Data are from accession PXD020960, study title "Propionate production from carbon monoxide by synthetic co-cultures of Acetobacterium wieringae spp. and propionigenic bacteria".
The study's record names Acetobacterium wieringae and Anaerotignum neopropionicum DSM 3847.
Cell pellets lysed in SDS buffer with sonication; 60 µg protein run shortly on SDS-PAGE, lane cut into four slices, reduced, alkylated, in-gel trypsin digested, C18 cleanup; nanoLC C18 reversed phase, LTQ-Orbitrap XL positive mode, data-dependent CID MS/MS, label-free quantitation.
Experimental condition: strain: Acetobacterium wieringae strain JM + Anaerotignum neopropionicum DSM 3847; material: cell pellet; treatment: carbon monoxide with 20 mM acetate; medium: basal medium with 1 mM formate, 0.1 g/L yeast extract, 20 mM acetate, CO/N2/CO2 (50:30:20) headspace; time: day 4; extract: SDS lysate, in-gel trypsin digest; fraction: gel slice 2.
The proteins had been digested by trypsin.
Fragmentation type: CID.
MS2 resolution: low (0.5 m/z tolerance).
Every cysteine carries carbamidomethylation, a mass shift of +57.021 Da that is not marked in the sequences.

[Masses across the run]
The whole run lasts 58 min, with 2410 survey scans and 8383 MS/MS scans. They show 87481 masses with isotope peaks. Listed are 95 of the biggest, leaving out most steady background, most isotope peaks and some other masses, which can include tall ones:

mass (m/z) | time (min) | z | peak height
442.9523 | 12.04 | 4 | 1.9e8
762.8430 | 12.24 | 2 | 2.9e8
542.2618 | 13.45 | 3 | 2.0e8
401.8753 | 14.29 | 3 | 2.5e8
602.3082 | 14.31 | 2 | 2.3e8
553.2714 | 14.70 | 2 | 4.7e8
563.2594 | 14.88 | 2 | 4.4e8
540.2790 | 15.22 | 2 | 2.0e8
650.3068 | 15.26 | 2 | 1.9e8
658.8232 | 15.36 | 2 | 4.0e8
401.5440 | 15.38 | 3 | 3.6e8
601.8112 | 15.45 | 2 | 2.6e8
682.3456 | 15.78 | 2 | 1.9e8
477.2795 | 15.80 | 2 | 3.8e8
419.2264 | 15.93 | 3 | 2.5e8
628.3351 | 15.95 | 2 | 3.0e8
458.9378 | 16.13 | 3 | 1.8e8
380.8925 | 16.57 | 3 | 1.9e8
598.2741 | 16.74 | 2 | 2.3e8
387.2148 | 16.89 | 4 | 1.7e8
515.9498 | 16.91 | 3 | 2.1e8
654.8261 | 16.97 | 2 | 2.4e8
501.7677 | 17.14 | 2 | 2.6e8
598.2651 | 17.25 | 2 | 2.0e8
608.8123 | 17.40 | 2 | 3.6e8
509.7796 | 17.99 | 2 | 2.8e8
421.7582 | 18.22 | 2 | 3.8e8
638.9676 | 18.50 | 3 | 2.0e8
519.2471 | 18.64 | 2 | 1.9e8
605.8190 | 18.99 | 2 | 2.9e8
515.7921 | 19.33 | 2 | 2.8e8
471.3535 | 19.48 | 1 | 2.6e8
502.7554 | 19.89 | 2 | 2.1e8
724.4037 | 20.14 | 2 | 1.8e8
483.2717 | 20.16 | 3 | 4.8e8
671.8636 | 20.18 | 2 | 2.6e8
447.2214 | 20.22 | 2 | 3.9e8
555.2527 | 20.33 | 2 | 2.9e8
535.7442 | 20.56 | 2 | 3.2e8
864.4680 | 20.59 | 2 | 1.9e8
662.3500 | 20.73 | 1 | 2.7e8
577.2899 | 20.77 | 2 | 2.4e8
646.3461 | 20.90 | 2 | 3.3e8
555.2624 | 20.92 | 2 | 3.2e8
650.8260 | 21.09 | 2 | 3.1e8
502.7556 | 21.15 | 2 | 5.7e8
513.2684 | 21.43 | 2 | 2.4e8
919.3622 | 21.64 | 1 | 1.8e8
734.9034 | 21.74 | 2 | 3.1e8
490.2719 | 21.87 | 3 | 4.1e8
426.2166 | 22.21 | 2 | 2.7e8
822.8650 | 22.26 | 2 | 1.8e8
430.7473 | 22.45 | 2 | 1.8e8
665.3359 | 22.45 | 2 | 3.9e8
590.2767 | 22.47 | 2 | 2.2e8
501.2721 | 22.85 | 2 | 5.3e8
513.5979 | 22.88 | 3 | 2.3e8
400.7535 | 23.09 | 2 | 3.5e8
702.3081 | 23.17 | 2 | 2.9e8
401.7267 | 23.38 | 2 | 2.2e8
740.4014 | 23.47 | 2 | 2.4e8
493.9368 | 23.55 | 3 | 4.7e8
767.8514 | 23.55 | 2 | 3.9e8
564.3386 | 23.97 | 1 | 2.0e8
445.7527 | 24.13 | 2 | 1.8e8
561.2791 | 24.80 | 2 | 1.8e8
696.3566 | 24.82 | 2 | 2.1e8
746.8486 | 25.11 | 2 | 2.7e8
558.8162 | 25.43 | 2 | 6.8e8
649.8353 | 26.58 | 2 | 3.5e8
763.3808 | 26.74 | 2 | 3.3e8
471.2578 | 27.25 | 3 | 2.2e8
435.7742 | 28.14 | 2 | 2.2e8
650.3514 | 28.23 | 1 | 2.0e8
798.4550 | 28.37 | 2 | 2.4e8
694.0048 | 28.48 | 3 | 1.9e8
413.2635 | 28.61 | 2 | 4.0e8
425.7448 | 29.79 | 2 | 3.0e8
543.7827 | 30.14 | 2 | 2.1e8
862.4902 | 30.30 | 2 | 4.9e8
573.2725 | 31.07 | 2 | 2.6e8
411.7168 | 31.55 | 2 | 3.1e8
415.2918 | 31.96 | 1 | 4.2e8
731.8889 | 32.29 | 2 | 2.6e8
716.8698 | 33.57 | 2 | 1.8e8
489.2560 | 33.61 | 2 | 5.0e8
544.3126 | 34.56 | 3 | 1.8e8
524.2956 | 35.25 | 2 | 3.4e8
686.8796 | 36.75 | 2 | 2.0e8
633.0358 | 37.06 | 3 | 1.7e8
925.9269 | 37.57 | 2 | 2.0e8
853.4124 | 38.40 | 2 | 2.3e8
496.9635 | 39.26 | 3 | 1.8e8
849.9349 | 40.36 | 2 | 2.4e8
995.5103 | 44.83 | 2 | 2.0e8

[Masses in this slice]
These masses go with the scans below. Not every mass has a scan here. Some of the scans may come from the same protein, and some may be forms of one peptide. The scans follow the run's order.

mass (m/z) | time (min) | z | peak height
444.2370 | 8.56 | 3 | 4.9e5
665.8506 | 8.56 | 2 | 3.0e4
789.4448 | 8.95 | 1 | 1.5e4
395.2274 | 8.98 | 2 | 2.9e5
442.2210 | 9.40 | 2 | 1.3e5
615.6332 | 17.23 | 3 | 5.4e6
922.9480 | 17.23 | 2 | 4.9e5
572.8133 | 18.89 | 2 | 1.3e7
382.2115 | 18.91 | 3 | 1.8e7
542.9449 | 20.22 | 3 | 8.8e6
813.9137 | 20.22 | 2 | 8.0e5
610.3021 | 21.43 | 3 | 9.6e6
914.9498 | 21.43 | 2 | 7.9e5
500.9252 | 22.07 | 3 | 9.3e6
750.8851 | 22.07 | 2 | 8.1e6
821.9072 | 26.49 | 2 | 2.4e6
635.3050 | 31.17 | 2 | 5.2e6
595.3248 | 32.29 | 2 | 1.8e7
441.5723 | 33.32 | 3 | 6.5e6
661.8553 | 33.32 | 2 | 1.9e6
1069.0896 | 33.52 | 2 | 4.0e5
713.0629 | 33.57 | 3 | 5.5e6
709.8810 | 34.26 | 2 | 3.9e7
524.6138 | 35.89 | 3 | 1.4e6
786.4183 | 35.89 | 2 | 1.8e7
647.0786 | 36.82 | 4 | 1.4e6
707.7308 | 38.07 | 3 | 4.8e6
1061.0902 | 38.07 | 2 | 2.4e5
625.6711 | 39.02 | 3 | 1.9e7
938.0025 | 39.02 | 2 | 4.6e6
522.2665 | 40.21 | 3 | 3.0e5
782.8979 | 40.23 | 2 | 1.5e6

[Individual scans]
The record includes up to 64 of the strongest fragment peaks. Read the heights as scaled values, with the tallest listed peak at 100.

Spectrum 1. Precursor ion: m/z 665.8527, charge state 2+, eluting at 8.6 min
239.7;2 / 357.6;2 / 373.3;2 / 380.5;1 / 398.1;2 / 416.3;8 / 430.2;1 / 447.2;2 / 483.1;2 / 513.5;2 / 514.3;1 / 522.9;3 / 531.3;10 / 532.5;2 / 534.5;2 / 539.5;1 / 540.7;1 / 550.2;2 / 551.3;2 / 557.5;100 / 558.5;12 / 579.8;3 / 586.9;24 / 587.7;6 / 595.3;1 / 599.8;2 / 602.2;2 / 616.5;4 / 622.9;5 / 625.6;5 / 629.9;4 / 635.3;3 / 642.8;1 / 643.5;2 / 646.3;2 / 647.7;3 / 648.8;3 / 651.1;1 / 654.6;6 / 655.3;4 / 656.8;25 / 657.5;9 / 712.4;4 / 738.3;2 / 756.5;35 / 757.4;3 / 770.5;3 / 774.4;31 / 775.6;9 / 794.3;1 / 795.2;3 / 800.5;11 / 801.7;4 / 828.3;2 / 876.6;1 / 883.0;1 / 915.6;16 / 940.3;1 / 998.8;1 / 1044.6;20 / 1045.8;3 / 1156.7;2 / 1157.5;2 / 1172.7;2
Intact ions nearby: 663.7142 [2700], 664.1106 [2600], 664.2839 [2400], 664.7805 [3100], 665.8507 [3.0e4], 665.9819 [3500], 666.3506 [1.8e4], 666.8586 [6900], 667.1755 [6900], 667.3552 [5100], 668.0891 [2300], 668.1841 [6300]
Ranking: {"SAKEDKDPTLAR": "99%"}
Explained peaks: 416.3 b4, 513.5 b5-H2O, 522.9 y9^2+, 531.3 b5, 532.5 b5 13C, 557.5 y5, 558.5 y5 13C, 586.9 y10^2+, 654.6 y6-H2O, 655.3 y6-NH3, 656.8 precursor-H2O^2+, 756.5 b7-H2O, 774.4 b7, 800.5 y7, 915.6 y8, 1044.6 y9, 1045.8 y9 13C

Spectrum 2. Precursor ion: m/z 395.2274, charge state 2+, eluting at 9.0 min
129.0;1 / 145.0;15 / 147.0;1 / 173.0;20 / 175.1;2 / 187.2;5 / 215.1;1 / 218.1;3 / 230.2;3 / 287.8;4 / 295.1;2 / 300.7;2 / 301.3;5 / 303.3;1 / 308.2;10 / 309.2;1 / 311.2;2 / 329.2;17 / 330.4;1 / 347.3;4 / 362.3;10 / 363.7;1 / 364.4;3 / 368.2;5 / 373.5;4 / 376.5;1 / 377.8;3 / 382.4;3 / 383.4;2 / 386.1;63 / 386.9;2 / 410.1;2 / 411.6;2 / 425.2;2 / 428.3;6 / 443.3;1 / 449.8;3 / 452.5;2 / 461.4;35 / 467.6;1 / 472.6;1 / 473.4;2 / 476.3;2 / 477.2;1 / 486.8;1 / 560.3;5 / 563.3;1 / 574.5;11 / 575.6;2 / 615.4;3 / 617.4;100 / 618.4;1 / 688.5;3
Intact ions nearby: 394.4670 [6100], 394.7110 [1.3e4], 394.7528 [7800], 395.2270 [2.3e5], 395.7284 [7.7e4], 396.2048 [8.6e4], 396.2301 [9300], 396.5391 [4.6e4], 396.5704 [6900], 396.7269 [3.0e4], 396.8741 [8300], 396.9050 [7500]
Ranking: {"TAGVVGTGK": "99%"}
Explained peaks: 145.0 a2, 173.0 b2, 187.2 y2-NH3, 230.2 b3, 329.2 b4, 362.3 y4, 386.1 precursor-H2O^2+, 428.3 b5, 461.4 y5, 560.3 y6, 615.4 a8, 617.4 y7, 618.4 y7 13C, 688.5 y8

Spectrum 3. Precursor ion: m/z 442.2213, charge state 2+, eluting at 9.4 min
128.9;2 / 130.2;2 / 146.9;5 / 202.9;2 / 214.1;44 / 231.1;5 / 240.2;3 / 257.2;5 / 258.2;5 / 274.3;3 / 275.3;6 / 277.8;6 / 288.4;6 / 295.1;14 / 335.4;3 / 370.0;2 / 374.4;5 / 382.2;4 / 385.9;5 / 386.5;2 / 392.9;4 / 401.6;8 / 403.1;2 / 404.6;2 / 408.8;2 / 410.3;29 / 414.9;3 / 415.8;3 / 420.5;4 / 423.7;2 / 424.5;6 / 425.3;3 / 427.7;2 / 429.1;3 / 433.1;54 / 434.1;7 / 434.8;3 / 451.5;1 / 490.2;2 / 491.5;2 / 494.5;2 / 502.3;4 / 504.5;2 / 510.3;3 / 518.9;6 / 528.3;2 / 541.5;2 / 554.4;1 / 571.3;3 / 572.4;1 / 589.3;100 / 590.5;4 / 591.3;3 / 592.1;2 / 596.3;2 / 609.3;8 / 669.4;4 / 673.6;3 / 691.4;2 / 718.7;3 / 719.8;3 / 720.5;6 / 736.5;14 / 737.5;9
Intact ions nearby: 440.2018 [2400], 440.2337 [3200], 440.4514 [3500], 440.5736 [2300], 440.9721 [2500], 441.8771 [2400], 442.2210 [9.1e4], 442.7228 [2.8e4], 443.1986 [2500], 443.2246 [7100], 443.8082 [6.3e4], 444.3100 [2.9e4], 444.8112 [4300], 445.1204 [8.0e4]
Ranking: {"FM[Oxidation]SQVQK": "99%"}
Explained peaks: 257.2 y2-H2O, 275.3 y2, 295.1 b2, 374.4 y3, 382.2 b3, 433.1 precursor-H2O^2+, 502.3 y4, 510.3 b4, 571.3 y5-H2O, 589.3 y5, 590.5 y5 13C, 609.3 b5, 736.5 y6

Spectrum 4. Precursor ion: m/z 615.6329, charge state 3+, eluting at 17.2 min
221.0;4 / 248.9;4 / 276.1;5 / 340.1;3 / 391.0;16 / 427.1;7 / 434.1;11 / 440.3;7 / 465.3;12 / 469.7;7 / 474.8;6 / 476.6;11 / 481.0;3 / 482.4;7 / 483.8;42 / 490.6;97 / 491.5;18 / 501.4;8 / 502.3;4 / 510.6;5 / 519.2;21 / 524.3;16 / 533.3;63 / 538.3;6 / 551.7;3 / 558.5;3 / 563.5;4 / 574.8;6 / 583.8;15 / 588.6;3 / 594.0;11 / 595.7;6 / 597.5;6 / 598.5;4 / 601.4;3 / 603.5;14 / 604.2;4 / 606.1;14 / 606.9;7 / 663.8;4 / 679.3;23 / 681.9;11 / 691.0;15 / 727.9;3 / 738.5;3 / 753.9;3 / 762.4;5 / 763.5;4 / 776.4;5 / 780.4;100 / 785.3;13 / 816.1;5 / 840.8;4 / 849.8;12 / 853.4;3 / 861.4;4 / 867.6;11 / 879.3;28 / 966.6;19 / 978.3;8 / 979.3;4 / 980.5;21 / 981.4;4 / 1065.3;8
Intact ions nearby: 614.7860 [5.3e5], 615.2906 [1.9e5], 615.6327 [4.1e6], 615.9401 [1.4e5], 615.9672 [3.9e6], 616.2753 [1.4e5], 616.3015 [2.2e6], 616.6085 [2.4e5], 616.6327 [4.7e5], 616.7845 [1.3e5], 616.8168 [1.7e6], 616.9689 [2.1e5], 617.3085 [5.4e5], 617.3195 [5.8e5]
Ranking: {"ITHIPTGM[Oxidation]VVTCQDEK": "99%"}
Explained peaks: 276.1 y2, 391.0 y3 or y6^2+, 434.1 b8^2+, 465.3 b4, 483.8 b9^2+, 519.2 y4, 524.3 b10-H2O^2+, 533.3 b10^2+, 563.5 y9^2+, 583.8 b11^2+, 663.8 b12^2+, 679.3 y5, 681.9 y12-H2O^2+, 691.0 y12^2+, 727.9 b13^2+, 762.4 y6-H2O, 780.4 y6, 785.3 b14^2+, 816.1 y14^2+, 849.8 b15^2+, 861.4 y7-H2O, 867.6 b8, 879.3 y7, 966.6 b9, 978.3 y8, 979.3 y8 13C, 1065.3 b10

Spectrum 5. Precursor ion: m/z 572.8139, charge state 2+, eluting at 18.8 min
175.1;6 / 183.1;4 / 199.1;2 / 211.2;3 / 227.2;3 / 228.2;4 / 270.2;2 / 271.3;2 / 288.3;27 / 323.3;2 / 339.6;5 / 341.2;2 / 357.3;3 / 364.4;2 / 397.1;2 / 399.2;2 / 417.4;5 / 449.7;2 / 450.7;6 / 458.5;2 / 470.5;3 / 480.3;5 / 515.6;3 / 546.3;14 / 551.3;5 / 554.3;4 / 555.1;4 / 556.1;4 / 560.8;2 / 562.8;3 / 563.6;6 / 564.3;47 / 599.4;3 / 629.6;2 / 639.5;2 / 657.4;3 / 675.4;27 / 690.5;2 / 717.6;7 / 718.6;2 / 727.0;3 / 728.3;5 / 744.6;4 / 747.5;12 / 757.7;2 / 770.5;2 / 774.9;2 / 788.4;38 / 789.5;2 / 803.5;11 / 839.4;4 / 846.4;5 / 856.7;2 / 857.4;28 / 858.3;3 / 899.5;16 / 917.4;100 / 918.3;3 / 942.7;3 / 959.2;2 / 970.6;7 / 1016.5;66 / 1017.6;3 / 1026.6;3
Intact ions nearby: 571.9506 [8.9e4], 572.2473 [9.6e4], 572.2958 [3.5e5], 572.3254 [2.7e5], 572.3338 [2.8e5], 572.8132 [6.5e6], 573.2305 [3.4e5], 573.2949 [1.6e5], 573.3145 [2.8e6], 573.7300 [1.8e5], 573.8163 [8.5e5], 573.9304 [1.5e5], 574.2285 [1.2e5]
Ranking: {"KVELEEELR": "99%"}
Explained peaks: 175.1 y1, 211.2 b2-NH3, 228.2 b2, 270.2 y2-H2O, 288.3 y2, 357.3 b3, 417.4 y3, 546.3 y4, 564.3 precursor-H2O^2+, 599.4 b5, 657.4 y5-H2O, 675.4 y5, 728.3 b6, 788.4 y6, 789.5 y6 13C, 839.4 b7-H2O, 857.4 b7, 858.3 b7 13C, 899.5 y7-H2O, 917.4 y7, 918.3 y7 13C, 970.6 b8, 1016.5 y8, 1017.6 y8 13C

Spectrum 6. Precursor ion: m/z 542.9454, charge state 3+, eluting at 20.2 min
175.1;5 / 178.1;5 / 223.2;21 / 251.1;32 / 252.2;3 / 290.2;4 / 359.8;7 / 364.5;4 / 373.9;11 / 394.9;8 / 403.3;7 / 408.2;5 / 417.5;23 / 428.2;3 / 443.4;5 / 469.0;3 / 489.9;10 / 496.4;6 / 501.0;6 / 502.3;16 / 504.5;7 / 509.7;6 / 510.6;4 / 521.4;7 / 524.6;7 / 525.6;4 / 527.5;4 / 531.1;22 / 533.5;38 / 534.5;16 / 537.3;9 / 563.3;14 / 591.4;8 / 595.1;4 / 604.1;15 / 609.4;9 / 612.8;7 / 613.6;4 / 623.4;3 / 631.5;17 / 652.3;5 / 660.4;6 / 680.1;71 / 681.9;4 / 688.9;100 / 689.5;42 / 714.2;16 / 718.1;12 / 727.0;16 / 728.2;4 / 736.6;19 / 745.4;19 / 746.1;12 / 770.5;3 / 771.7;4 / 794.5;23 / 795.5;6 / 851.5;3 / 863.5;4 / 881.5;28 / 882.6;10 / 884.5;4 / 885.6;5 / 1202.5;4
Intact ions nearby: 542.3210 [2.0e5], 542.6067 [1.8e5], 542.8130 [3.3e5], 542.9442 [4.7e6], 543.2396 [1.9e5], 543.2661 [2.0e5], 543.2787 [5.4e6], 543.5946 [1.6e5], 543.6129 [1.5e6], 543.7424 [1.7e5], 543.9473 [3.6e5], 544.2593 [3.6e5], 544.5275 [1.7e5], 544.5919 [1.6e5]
Ranking: {"HIGITSHSYEVLDR": "99%"}
Explained peaks: 175.1 y1, 223.2 a2, 251.1 b2, 373.9 b7^2+, 417.5 b8^2+, 489.9 b9-H2O^2+, 502.3 y4, 509.7 y8^2+, 537.3 precursor-H2O^3+, 563.3 b10^2+, 591.4 b6-H2O, 604.1 y10^2+ or b11-H2O^2+, 609.4 b6, 612.8 b11^2+, 631.5 y5, 680.1 y12-H2O^2+, 688.9 y12^2+, 718.1 b13-H2O^2+, 727.0 b13^2+, 736.6 y13-H2O^2+, 745.4 y13^2+, 794.5 y6, 795.5 y6 13C, 881.5 y7, 882.6 y7 13C

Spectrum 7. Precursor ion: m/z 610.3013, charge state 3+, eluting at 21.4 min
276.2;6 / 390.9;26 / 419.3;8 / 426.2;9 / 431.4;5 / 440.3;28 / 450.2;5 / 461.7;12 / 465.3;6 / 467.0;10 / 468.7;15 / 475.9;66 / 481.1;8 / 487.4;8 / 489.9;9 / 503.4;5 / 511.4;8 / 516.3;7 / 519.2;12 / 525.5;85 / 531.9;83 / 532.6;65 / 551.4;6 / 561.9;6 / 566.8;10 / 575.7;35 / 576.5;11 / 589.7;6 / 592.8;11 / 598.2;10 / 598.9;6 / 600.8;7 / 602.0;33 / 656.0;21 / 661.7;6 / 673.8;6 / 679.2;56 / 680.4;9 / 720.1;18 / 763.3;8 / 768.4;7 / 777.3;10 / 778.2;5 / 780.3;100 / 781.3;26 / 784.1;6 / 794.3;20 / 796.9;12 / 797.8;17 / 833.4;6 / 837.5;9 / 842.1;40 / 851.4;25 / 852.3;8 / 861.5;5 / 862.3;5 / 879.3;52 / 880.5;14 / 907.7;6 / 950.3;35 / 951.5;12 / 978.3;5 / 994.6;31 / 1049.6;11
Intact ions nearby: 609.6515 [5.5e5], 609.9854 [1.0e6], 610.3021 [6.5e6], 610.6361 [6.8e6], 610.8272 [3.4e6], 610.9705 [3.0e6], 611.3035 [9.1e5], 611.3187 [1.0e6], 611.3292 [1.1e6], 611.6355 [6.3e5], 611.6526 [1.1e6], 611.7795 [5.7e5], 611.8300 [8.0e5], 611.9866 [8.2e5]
Against scan 4, this peptide measures about 15.99 Da lighter. The peaks in common include scan 4's b4, y2, y4, y5, y6, y7 and y8. Moved by the same mass, divided by the ion's charge: scan 4's b8 to 851.4, b8^2+ to 426.2, b9 to 950.3, b9^2+ to 475.9, b10 to 1049.6.
Ranking: {"ITHIPTGMVVTCQDEK": "99%"}
Explained peaks: 276.2 y2, 390.9 y3 or y6^2+, 426.2 b8^2+, 440.3 y7^2+, 465.3 b4, 467.0 b9-H2O^2+, 475.9 b9^2+, 489.9 y8^2+, 516.3 b10-H2O^2+, 519.2 y4, 525.5 b10^2+, 566.8 b11-H2O^2+ or y15-H2O^3+, 575.7 b11^2+, 656.0 b12^2+, 673.8 y12-H2O^2+, 679.2 y5, 680.4 y5 13C, 720.1 b13^2+, 768.4 b14-H2O^2+, 777.3 b14^2+, 780.3 y6, 781.3 y6 13C, 842.1 b15^2+, 851.4 b8, 852.3 b8 13C, 879.3 y7, 950.3 b9, 951.5 b9 13C, 978.3 y8, 1049.6 b10

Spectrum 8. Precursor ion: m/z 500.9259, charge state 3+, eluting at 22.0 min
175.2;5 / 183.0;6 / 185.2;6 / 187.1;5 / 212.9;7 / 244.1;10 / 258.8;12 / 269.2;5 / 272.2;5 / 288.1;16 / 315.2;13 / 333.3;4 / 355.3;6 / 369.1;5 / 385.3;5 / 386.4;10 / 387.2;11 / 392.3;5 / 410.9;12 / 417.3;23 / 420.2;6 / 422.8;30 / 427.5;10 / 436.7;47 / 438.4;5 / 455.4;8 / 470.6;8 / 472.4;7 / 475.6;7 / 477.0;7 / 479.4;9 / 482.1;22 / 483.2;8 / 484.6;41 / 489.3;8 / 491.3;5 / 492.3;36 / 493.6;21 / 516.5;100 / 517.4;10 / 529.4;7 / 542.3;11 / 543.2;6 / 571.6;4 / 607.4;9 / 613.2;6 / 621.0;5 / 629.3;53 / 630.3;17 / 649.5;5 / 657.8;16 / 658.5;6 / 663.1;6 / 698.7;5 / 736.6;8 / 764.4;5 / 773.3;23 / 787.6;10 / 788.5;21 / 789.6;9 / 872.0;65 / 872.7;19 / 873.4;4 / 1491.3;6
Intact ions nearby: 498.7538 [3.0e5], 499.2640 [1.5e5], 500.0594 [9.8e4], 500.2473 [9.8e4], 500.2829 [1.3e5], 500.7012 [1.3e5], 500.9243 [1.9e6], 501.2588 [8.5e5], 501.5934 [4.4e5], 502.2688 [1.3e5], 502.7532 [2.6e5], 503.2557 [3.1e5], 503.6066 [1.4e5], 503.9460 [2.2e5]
Ranking: {"DANDDKNVIVEIR": "99%"}
Explained peaks: 175.2 y1, 187.1 b2, 258.8 y4^2+, 288.1 y2, 315.2 y5^2+, 387.2 b7^2+, 417.3 y3, 427.5 b8-H2O^2+, 436.7 b8^2+, 484.6 b9-H2O^2+ or b9-NH3^2+, 516.5 y4, 517.4 y4 13C, 607.4 b11^2+, 629.3 y5, 630.3 y5 13C, 657.8 y11^2+, 773.3 b7

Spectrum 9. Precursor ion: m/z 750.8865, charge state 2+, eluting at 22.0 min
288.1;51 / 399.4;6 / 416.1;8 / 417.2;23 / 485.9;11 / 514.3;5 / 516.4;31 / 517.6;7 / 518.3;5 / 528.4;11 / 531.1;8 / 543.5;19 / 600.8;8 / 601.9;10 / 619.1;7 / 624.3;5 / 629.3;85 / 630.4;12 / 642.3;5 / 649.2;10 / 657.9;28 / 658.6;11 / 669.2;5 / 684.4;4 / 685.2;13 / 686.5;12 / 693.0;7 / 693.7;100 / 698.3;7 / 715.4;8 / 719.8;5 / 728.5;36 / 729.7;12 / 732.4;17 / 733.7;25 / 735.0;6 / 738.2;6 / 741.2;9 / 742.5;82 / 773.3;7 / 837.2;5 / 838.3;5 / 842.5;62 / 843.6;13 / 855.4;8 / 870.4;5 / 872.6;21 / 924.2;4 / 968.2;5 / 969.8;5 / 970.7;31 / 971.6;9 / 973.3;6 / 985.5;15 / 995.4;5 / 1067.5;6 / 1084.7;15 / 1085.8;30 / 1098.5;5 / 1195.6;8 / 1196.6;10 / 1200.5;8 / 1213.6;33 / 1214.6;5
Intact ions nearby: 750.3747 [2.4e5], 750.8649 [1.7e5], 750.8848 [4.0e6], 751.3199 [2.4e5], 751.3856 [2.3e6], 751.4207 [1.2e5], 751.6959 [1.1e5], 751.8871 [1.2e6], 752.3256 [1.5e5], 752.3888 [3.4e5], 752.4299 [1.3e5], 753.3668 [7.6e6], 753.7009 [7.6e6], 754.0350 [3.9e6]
The same neutral mass as scan 8, in a different charge state and at about the same time. Shared peaks include scan 8's b7, y2, y3, y4, y5 and y11^2+.
Ranking: {"DANDDKNVIVEIR": "99%"}
Explained peaks: 288.1 y2, 416.1 b4, 417.2 y3, 485.9 y8^2+, 514.3 b5-NH3, 516.4 y4, 517.6 y4 13C, 531.1 b5, 543.5 y9^2+, 600.8 y10^2+, 629.3 y5, 630.4 y5 13C, 642.3 b6-NH3, 657.9 y11^2+, 693.7 y12^2+, 728.5 y6, 773.3 b7, 842.5 y7, 843.6 y7 13C, 855.4 b8-NH3, 872.6 b8, 970.7 y8, 971.6 y8 13C, 985.5 b9, 1084.7 b10, 1085.8 y9, 1195.6 b11-H2O, 1196.6 b11-NH3, 1200.5 y10, 1213.6 b11, 1214.6 b11 13C

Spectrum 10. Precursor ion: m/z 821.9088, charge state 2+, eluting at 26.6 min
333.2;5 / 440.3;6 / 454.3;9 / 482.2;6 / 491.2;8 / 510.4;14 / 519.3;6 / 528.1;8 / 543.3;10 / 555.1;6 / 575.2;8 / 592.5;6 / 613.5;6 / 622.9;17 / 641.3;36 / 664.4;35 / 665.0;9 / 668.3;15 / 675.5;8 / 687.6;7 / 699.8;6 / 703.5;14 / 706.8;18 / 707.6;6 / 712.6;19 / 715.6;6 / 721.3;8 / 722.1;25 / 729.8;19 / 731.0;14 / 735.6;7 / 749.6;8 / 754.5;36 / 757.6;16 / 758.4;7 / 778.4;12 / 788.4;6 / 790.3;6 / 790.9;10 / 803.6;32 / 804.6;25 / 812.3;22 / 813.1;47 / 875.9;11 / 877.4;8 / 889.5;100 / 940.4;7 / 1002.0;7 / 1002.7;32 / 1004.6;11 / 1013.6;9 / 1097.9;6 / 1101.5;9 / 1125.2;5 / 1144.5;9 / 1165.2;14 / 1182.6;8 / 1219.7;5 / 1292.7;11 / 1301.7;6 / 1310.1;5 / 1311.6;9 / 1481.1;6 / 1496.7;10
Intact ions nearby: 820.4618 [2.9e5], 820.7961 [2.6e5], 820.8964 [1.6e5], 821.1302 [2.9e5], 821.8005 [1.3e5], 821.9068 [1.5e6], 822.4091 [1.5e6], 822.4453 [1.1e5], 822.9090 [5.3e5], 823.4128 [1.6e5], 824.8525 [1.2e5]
Ranking: {"ISDPEVIADQNQWK": "99%"}
Explained peaks: 333.2 y2, 575.2 y4, 613.5 a6, 641.3 b6, 664.4 y11^2+, 703.5 y5, 722.1 y12^2+, 754.5 b7, 813.1 precursor-H2O^2+, 889.5 y7, 940.4 b9, 1002.7 y8, 1182.6 b11, 1292.7 b12-H2O, 1496.7 b13

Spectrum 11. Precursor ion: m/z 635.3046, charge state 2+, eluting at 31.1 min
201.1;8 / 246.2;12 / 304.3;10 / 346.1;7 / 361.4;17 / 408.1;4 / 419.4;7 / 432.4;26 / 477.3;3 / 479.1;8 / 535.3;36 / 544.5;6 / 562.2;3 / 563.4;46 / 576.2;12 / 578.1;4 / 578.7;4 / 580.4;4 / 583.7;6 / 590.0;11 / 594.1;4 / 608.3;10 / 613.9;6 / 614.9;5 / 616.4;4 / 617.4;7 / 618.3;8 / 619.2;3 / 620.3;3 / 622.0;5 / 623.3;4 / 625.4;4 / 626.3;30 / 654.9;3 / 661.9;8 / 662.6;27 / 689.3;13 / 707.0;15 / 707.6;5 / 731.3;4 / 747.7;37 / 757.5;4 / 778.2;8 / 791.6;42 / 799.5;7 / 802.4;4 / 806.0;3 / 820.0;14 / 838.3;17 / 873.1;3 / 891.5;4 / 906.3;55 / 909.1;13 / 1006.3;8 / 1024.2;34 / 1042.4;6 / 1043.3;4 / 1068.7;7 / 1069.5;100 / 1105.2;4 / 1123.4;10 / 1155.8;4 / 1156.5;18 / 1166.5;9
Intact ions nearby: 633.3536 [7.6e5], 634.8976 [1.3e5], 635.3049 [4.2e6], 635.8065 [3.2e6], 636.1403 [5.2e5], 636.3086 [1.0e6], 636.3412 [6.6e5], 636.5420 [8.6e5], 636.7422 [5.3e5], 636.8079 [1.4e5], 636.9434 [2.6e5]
Ranking: {"LSYDEVMADVK": "99%"}
Explained peaks: 201.1 b2, 246.2 y2, 346.1 b3-H2O, 361.4 y3, 432.4 y4, 479.1 b4, 535.3 y9^2+, 563.4 y5, 578.7 y10^2+, 608.3 b5, 626.3 precursor-H2O^2+, 662.6 y6, 689.3 b6-H2O, 791.6 y7, 838.3 b7, 891.5 b8-H2O, 906.3 y8, 1006.3 b9-H2O, 1024.2 b9, 1069.5 y9, 1123.4 b10, 1156.5 y10

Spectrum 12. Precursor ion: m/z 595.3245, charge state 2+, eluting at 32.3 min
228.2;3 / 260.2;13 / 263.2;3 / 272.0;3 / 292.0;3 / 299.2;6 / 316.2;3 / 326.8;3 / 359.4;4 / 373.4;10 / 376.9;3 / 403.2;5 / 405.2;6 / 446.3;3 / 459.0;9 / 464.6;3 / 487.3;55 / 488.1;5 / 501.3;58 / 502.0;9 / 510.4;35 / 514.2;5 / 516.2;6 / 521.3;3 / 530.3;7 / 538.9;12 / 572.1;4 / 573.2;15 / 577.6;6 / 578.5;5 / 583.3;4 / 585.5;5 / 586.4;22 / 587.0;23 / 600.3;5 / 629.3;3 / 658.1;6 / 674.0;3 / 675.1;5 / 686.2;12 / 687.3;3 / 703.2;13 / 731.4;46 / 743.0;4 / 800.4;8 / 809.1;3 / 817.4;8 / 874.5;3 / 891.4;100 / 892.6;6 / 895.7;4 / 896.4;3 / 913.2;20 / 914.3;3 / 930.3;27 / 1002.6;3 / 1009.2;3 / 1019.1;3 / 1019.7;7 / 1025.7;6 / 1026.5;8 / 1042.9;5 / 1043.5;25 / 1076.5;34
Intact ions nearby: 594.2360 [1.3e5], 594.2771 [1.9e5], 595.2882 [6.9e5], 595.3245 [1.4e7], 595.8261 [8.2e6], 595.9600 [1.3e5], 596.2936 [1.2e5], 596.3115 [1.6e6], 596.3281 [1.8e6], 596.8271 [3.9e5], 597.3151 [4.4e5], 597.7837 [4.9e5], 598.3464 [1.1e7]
Ranking: {"IGQCMINILK": "99%"}
Explained peaks: 260.2 y2, 299.2 b3, 373.4 y3, 459.0 b4, 487.3 y4, 488.1 y4 13C, 510.4 y8^2+, 538.9 y9^2+, 572.1 b5-H2O, 573.2 b5-NH3, 583.3 y5-NH3, 586.4 precursor-H2O^2+, 600.3 y5, 686.2 b6-NH3, 687.3 b6-NH3 13C, 703.2 b6, 731.4 y6, 800.4 b7-NH3, 817.4 b7, 874.5 y7-NH3, 891.4 y7, 913.2 b8-NH3, 914.3 b8-NH3 13C, 930.3 b8, 1026.5 b9-NH3, 1043.5 b9, 1076.5 y9

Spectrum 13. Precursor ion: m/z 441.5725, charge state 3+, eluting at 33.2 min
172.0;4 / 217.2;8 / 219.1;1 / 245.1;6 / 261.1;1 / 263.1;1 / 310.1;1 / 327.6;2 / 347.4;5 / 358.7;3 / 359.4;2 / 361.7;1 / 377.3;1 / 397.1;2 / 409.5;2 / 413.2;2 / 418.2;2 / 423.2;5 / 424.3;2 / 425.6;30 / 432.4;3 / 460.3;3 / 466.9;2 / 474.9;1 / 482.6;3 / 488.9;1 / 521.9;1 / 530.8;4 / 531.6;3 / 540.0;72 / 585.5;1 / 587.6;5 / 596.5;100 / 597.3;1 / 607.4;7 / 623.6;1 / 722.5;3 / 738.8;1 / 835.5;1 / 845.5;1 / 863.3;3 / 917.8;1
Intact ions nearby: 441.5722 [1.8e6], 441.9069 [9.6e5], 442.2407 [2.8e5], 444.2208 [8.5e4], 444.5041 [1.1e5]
Ranking: {"MLDKLDFLAEK": "99%"}
Explained peaks: 217.2 a2, 245.1 b2, 347.4 y3, 358.7 b6^2+, 409.5 y7-H2O^2+, 432.4 b7^2+, 460.3 y4, 482.6 y8^2+, 530.8 y9-H2O^2+, 540.0 y9^2+, 587.6 y10-H2O^2+, 596.5 y10^2+, 607.4 y5, 722.5 y6, 863.3 b7

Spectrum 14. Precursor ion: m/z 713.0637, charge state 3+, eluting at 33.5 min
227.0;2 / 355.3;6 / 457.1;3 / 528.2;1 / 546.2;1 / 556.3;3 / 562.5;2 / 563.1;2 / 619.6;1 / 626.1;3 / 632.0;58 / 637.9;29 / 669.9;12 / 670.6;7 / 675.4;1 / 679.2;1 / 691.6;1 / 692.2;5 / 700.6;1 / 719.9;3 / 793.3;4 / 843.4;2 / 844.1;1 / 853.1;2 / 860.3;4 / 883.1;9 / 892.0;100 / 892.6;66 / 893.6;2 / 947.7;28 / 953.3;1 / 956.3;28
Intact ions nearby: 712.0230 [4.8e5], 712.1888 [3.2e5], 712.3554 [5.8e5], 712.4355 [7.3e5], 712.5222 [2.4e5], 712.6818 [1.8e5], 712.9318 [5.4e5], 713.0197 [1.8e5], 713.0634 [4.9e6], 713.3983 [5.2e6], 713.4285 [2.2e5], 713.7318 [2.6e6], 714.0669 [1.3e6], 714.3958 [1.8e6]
Ranking: {"LIQPTFVTM[Oxidation]HPVEISPLAK": "99%"}
Explained peaks: 355.3 b3, 637.9 y17^3+, 669.9 y12^2+, 719.9 y13^2+, 793.3 y14^2+, 843.4 y15^2+, 883.1 y16-H2O^2+, 892.0 y16^2+, 956.3 y17^2+

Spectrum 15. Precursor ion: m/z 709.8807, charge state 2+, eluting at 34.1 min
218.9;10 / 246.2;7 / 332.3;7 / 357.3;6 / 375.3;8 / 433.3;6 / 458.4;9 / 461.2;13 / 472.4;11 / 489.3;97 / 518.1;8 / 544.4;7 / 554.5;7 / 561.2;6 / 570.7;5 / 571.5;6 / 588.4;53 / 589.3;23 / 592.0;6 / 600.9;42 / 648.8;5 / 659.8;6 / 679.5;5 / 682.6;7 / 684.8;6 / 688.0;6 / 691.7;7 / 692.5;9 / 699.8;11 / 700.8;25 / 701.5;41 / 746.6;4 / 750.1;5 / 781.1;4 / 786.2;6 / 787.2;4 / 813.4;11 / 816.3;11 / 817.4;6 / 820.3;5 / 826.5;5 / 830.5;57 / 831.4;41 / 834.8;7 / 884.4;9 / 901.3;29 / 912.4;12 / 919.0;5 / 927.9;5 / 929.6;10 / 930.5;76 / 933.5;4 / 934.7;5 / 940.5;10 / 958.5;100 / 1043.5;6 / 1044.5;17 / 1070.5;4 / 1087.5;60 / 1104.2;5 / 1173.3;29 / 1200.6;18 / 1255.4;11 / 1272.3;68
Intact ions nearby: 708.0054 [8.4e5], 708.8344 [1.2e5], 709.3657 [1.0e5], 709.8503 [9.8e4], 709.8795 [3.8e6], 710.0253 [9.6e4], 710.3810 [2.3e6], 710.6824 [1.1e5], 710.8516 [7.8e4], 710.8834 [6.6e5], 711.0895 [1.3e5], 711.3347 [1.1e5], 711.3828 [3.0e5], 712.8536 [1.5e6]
Ranking: {"AFLEGAELVNEVK": "99%"}
Explained peaks: 218.9 b2, 246.2 y2, 332.3 b3, 375.3 y3, 433.3 a4, 461.2 b4, 489.3 y4, 518.1 b5, 544.4 y10^2+, 588.4 y5, 589.3 b6, 600.9 y11^2+, 700.8 precursor-H2O^2+, 813.4 b8-H2O or y7-NH3, 830.5 y7, 884.4 y8-NH3, 901.3 y8, 912.4 b9-H2O, 930.5 b9, 940.5 y9-H2O, 958.5 y9, 1044.5 b10, 1070.5 y10-NH3, 1087.5 y10, 1200.6 y11

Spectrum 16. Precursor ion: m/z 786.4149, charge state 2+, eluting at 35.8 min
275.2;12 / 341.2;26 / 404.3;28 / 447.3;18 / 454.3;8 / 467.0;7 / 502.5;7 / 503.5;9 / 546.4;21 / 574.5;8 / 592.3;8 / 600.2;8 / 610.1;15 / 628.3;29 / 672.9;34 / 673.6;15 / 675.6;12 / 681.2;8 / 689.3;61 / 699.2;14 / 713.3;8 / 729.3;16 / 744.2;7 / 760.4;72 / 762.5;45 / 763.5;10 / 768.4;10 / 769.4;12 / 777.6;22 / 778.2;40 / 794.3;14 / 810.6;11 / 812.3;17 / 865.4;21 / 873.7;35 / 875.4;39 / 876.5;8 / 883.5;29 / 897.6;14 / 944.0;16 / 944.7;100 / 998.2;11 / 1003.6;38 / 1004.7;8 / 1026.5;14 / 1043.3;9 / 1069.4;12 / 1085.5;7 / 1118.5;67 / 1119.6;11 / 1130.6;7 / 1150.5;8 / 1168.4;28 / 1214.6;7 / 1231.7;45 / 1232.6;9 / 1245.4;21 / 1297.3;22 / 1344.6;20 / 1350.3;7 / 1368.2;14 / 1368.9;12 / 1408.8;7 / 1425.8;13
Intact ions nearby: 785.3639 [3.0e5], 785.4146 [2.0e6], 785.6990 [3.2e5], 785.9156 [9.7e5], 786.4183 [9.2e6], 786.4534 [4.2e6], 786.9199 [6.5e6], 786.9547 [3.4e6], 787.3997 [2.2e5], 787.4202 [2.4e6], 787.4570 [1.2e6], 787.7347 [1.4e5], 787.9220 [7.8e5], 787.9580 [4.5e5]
Ranking: {"GGLVDSVALADAVEAGK": "99%"}
Explained peaks: 275.2 y3, 404.3 y4, 574.5 y6, 600.2 a7, 610.1 b7-H2O, 628.3 b7, 672.9 y14^2+, 689.3 y7, 699.2 b8, 729.3 y15^2+, 760.4 y8, 777.6 precursor-H2O^2+, 778.2 precursor-NH3^2+, 812.3 b9, 865.4 b10-H2O, 873.7 y9, 883.5 b10, 944.7 y10, 1026.5 y11-NH3, 1043.3 y11, 1069.4 b12, 1130.6 y12, 1150.5 b13-H2O, 1168.4 b13, 1245.4 y13, 1344.6 y14, 1368.9 b15, 1425.8 b16

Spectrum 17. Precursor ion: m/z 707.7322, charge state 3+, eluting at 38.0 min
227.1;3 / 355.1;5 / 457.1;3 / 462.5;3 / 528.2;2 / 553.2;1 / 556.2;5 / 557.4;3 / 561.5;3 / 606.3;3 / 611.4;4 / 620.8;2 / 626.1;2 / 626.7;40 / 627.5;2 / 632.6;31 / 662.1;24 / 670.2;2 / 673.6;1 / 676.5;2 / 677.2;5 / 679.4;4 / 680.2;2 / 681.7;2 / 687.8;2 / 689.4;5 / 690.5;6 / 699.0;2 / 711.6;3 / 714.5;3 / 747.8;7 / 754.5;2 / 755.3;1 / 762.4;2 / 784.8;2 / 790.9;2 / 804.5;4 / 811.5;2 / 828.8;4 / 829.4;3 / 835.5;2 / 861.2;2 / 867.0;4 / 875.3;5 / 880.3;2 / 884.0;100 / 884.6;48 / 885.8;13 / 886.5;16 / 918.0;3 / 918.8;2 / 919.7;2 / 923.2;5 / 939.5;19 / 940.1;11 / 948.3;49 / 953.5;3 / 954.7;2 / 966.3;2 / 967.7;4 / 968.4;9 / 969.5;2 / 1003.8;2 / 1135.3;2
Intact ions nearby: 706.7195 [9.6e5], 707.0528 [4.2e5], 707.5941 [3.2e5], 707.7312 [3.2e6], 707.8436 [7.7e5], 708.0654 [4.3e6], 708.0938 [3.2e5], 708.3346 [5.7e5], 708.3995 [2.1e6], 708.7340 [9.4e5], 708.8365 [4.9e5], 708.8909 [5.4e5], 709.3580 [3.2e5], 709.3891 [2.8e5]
Relative to scan 14, the neutral mass is about 15.99 Da lighter. The peaks in common include that scan's b3. Shifted by that mass, divided by the ion's charge: that scan's y12^2+ to 662.1, y13^2+ to 711.6, y16^2+ to 884.0, y17^2+ to 948.3, y17^3+ to 632.6.
Ranking: {"LIQPTFVTMHPVEISPLAK": "99%"}
Explained peaks: 227.1 b2, 355.1 b3, 632.6 y17^3+, 662.1 y12^2+, 711.6 y13^2+, 884.0 y16^2+, 939.5 y17-NH3^2+ or y17-H2O^2+, 948.3 y17^2+, 953.5 y9, 954.7 y9 13C

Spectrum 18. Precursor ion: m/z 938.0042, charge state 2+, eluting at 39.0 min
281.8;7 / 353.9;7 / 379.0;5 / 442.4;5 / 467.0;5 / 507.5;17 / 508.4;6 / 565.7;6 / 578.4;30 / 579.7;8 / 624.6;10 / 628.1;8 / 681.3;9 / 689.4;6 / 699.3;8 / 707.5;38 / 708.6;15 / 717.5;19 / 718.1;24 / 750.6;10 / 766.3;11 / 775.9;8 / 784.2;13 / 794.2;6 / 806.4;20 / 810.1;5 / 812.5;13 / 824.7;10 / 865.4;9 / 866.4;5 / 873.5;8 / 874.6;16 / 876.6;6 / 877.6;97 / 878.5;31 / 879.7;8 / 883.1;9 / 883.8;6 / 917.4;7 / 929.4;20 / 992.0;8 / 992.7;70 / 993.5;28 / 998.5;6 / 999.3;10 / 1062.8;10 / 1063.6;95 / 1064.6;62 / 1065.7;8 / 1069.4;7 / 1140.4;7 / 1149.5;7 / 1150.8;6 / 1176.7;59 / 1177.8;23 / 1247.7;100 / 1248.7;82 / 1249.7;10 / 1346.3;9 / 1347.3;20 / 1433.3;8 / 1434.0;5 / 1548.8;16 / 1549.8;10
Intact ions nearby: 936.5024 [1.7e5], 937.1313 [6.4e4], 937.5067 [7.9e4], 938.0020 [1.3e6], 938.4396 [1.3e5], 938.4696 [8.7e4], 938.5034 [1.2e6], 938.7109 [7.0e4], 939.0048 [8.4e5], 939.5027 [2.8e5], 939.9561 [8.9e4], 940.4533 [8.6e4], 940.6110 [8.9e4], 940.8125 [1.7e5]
Relative to scan 16, the neutral mass is about 303.18 Da heavier. Shared peaks include that scan's b9. Shifted by that mass: that scan's y3 to 578.4 (y5 here), y4 to 707.5 (y6 here), y6 to 877.6 (y8 here), y7 to 992.7 (y9 here), y8 to 1063.6 (y10 here).
Ranking: {"GGLVDSVALADAVEAGKFR": "99%"}
Explained peaks: 442.4 b5, 507.5 y4, 508.4 y4 13C, 578.4 y5, 624.6 y12^2+, 681.3 b8-H2O, 689.4 y6-H2O, 707.5 y6, 708.6 y6 13C, 717.5 y14^2+, 806.4 y7, 812.5 b9, 824.7 y16^2+, 877.6 y8, 878.5 y8 13C, 929.4 precursor-H2O^2+, 992.7 y9, 993.5 y9 13C, 998.5 b11, 1063.6 y10, 1064.6 y10 13C, 1150.8 b13-H2O, 1176.7 y11, 1177.8 y11 13C, 1247.7 y12, 1248.7 y12 13C, 1434.0 y14, 1548.8 y15, 1549.8 y15 13C

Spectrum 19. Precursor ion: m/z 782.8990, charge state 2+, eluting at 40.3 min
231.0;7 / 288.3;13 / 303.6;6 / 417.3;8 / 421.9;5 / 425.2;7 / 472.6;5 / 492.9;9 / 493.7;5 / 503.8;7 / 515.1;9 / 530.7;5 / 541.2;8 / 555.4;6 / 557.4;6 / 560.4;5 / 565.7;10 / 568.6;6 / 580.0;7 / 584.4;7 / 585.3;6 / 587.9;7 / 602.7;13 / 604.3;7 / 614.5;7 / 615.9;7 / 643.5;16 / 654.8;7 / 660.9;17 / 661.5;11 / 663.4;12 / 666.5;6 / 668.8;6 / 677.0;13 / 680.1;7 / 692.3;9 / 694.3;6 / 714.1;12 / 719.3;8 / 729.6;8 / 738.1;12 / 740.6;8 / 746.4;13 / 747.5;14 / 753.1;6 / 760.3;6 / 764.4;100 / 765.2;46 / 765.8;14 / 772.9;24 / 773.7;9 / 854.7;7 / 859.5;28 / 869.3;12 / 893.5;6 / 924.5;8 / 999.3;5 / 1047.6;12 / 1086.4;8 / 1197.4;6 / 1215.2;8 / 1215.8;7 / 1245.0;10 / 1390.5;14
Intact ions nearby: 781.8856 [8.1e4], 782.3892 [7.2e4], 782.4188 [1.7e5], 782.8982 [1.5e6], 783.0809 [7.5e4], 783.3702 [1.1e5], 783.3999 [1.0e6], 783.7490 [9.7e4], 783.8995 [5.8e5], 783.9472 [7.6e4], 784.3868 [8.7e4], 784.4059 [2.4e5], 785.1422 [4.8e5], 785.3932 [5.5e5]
Ranking: {"M[Oxidation]TTENLSELLEIR": "99%"}
Explained peaks: 231.0 b2-H2O, 288.3 y2, 417.3 y3, 643.5 y5, 859.5 y7, 1215.8 y10

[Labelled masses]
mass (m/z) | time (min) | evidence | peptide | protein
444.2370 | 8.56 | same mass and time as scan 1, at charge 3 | SAKEDKDPTLAR | ldhA
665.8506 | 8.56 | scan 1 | SAKEDKDPTLAR | ldhA
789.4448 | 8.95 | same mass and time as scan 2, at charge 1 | TAGVVGTGK | ldhA
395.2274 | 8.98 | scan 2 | TAGVVGTGK | ldhA
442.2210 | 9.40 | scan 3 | FM[Oxidation]SQVQK | lysS
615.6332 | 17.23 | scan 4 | ITHIPTGM[Oxidation]VVTCQDEK | prfA
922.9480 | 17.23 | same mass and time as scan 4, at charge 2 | ITHIPTGM[Oxidation]VVTCQDEK | prfA
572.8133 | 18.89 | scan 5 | KVELEEELR | prfA
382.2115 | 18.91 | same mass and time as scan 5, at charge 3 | KVELEEELR | prfA
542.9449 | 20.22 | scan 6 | HIGITSHSYEVLDR | Aldo/keto reductase (A0A5D0WP76)
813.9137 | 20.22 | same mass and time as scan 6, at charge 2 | HIGITSHSYEVLDR | Aldo/keto reductase (A0A5D0WP76)
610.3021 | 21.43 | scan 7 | ITHIPTGMVVTCQDEK | prfA
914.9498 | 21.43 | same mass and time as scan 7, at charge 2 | ITHIPTGMVVTCQDEK | prfA
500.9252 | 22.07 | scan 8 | DANDDKNVIVEIR | prfA
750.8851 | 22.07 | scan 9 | DANDDKNVIVEIR | prfA
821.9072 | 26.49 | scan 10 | ISDPEVIADQNQWK | prfA
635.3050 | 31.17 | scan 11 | LSYDEVMADVK | Aldo/keto reductase (A0A5D0WP76)
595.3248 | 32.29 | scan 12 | IGQCMINILK | ldhA
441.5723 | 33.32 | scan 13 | MLDKLDFLAEK | prfA
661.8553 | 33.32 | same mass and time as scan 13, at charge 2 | MLDKLDFLAEK | prfA
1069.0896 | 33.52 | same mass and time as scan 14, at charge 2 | LIQPTFVTM[Oxidation]HPVEISPLAK | lysS
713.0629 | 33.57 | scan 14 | LIQPTFVTM[Oxidation]HPVEISPLAK | lysS
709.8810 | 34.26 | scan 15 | AFLEGAELVNEVK | ldhA
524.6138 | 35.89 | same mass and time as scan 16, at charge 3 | GGLVDSVALADAVEAGK | ldhA
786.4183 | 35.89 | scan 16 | GGLVDSVALADAVEAGK | ldhA
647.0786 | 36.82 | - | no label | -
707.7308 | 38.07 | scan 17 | LIQPTFVTMHPVEISPLAK | lysS
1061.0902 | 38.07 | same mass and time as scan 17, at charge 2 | LIQPTFVTMHPVEISPLAK | lysS
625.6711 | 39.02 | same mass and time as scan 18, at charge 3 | GGLVDSVALADAVEAGKFR | ldhA
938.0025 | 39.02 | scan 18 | GGLVDSVALADAVEAGKFR | ldhA
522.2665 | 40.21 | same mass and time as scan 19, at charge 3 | M[Oxidation]TTENLSELLEIR | lysS
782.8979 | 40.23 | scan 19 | M[Oxidation]TTENLSELLEIR | lysS

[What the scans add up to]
- Scans 1, 2, 12, 15, 16 and 18: 6 peptides of D-lactate dehydrogenase (ldhA, A0A136WBX3, Anaerotignum neopropionicum). These scans cover residues 146-164, 232-250, 269-280 and 314-326 of its 326 residues.
- Scans 3, 14, 17 and 19: 3 peptides of Lysine--tRNA ligase (lysS, A0ABY6HCP5). These scans cover residues 1-13, 367-385 and 423-429 of its 488 residues.
- Scans 4, 5, 7, 8, 9, 10 and 13: 5 peptides of Peptide chain release factor 1 (prfA, A0A5D0WP10). These scans cover residues 1-11, 19-32, 89-97, 104-116 and 245-260 of its 356 residues.
- Scans 6 and 11: 2 peptides of Aldo/keto reductase (FXB42_09080, A0A5D0WP76). These scans cover residues 80-90 and 139-152 of its 339 residues.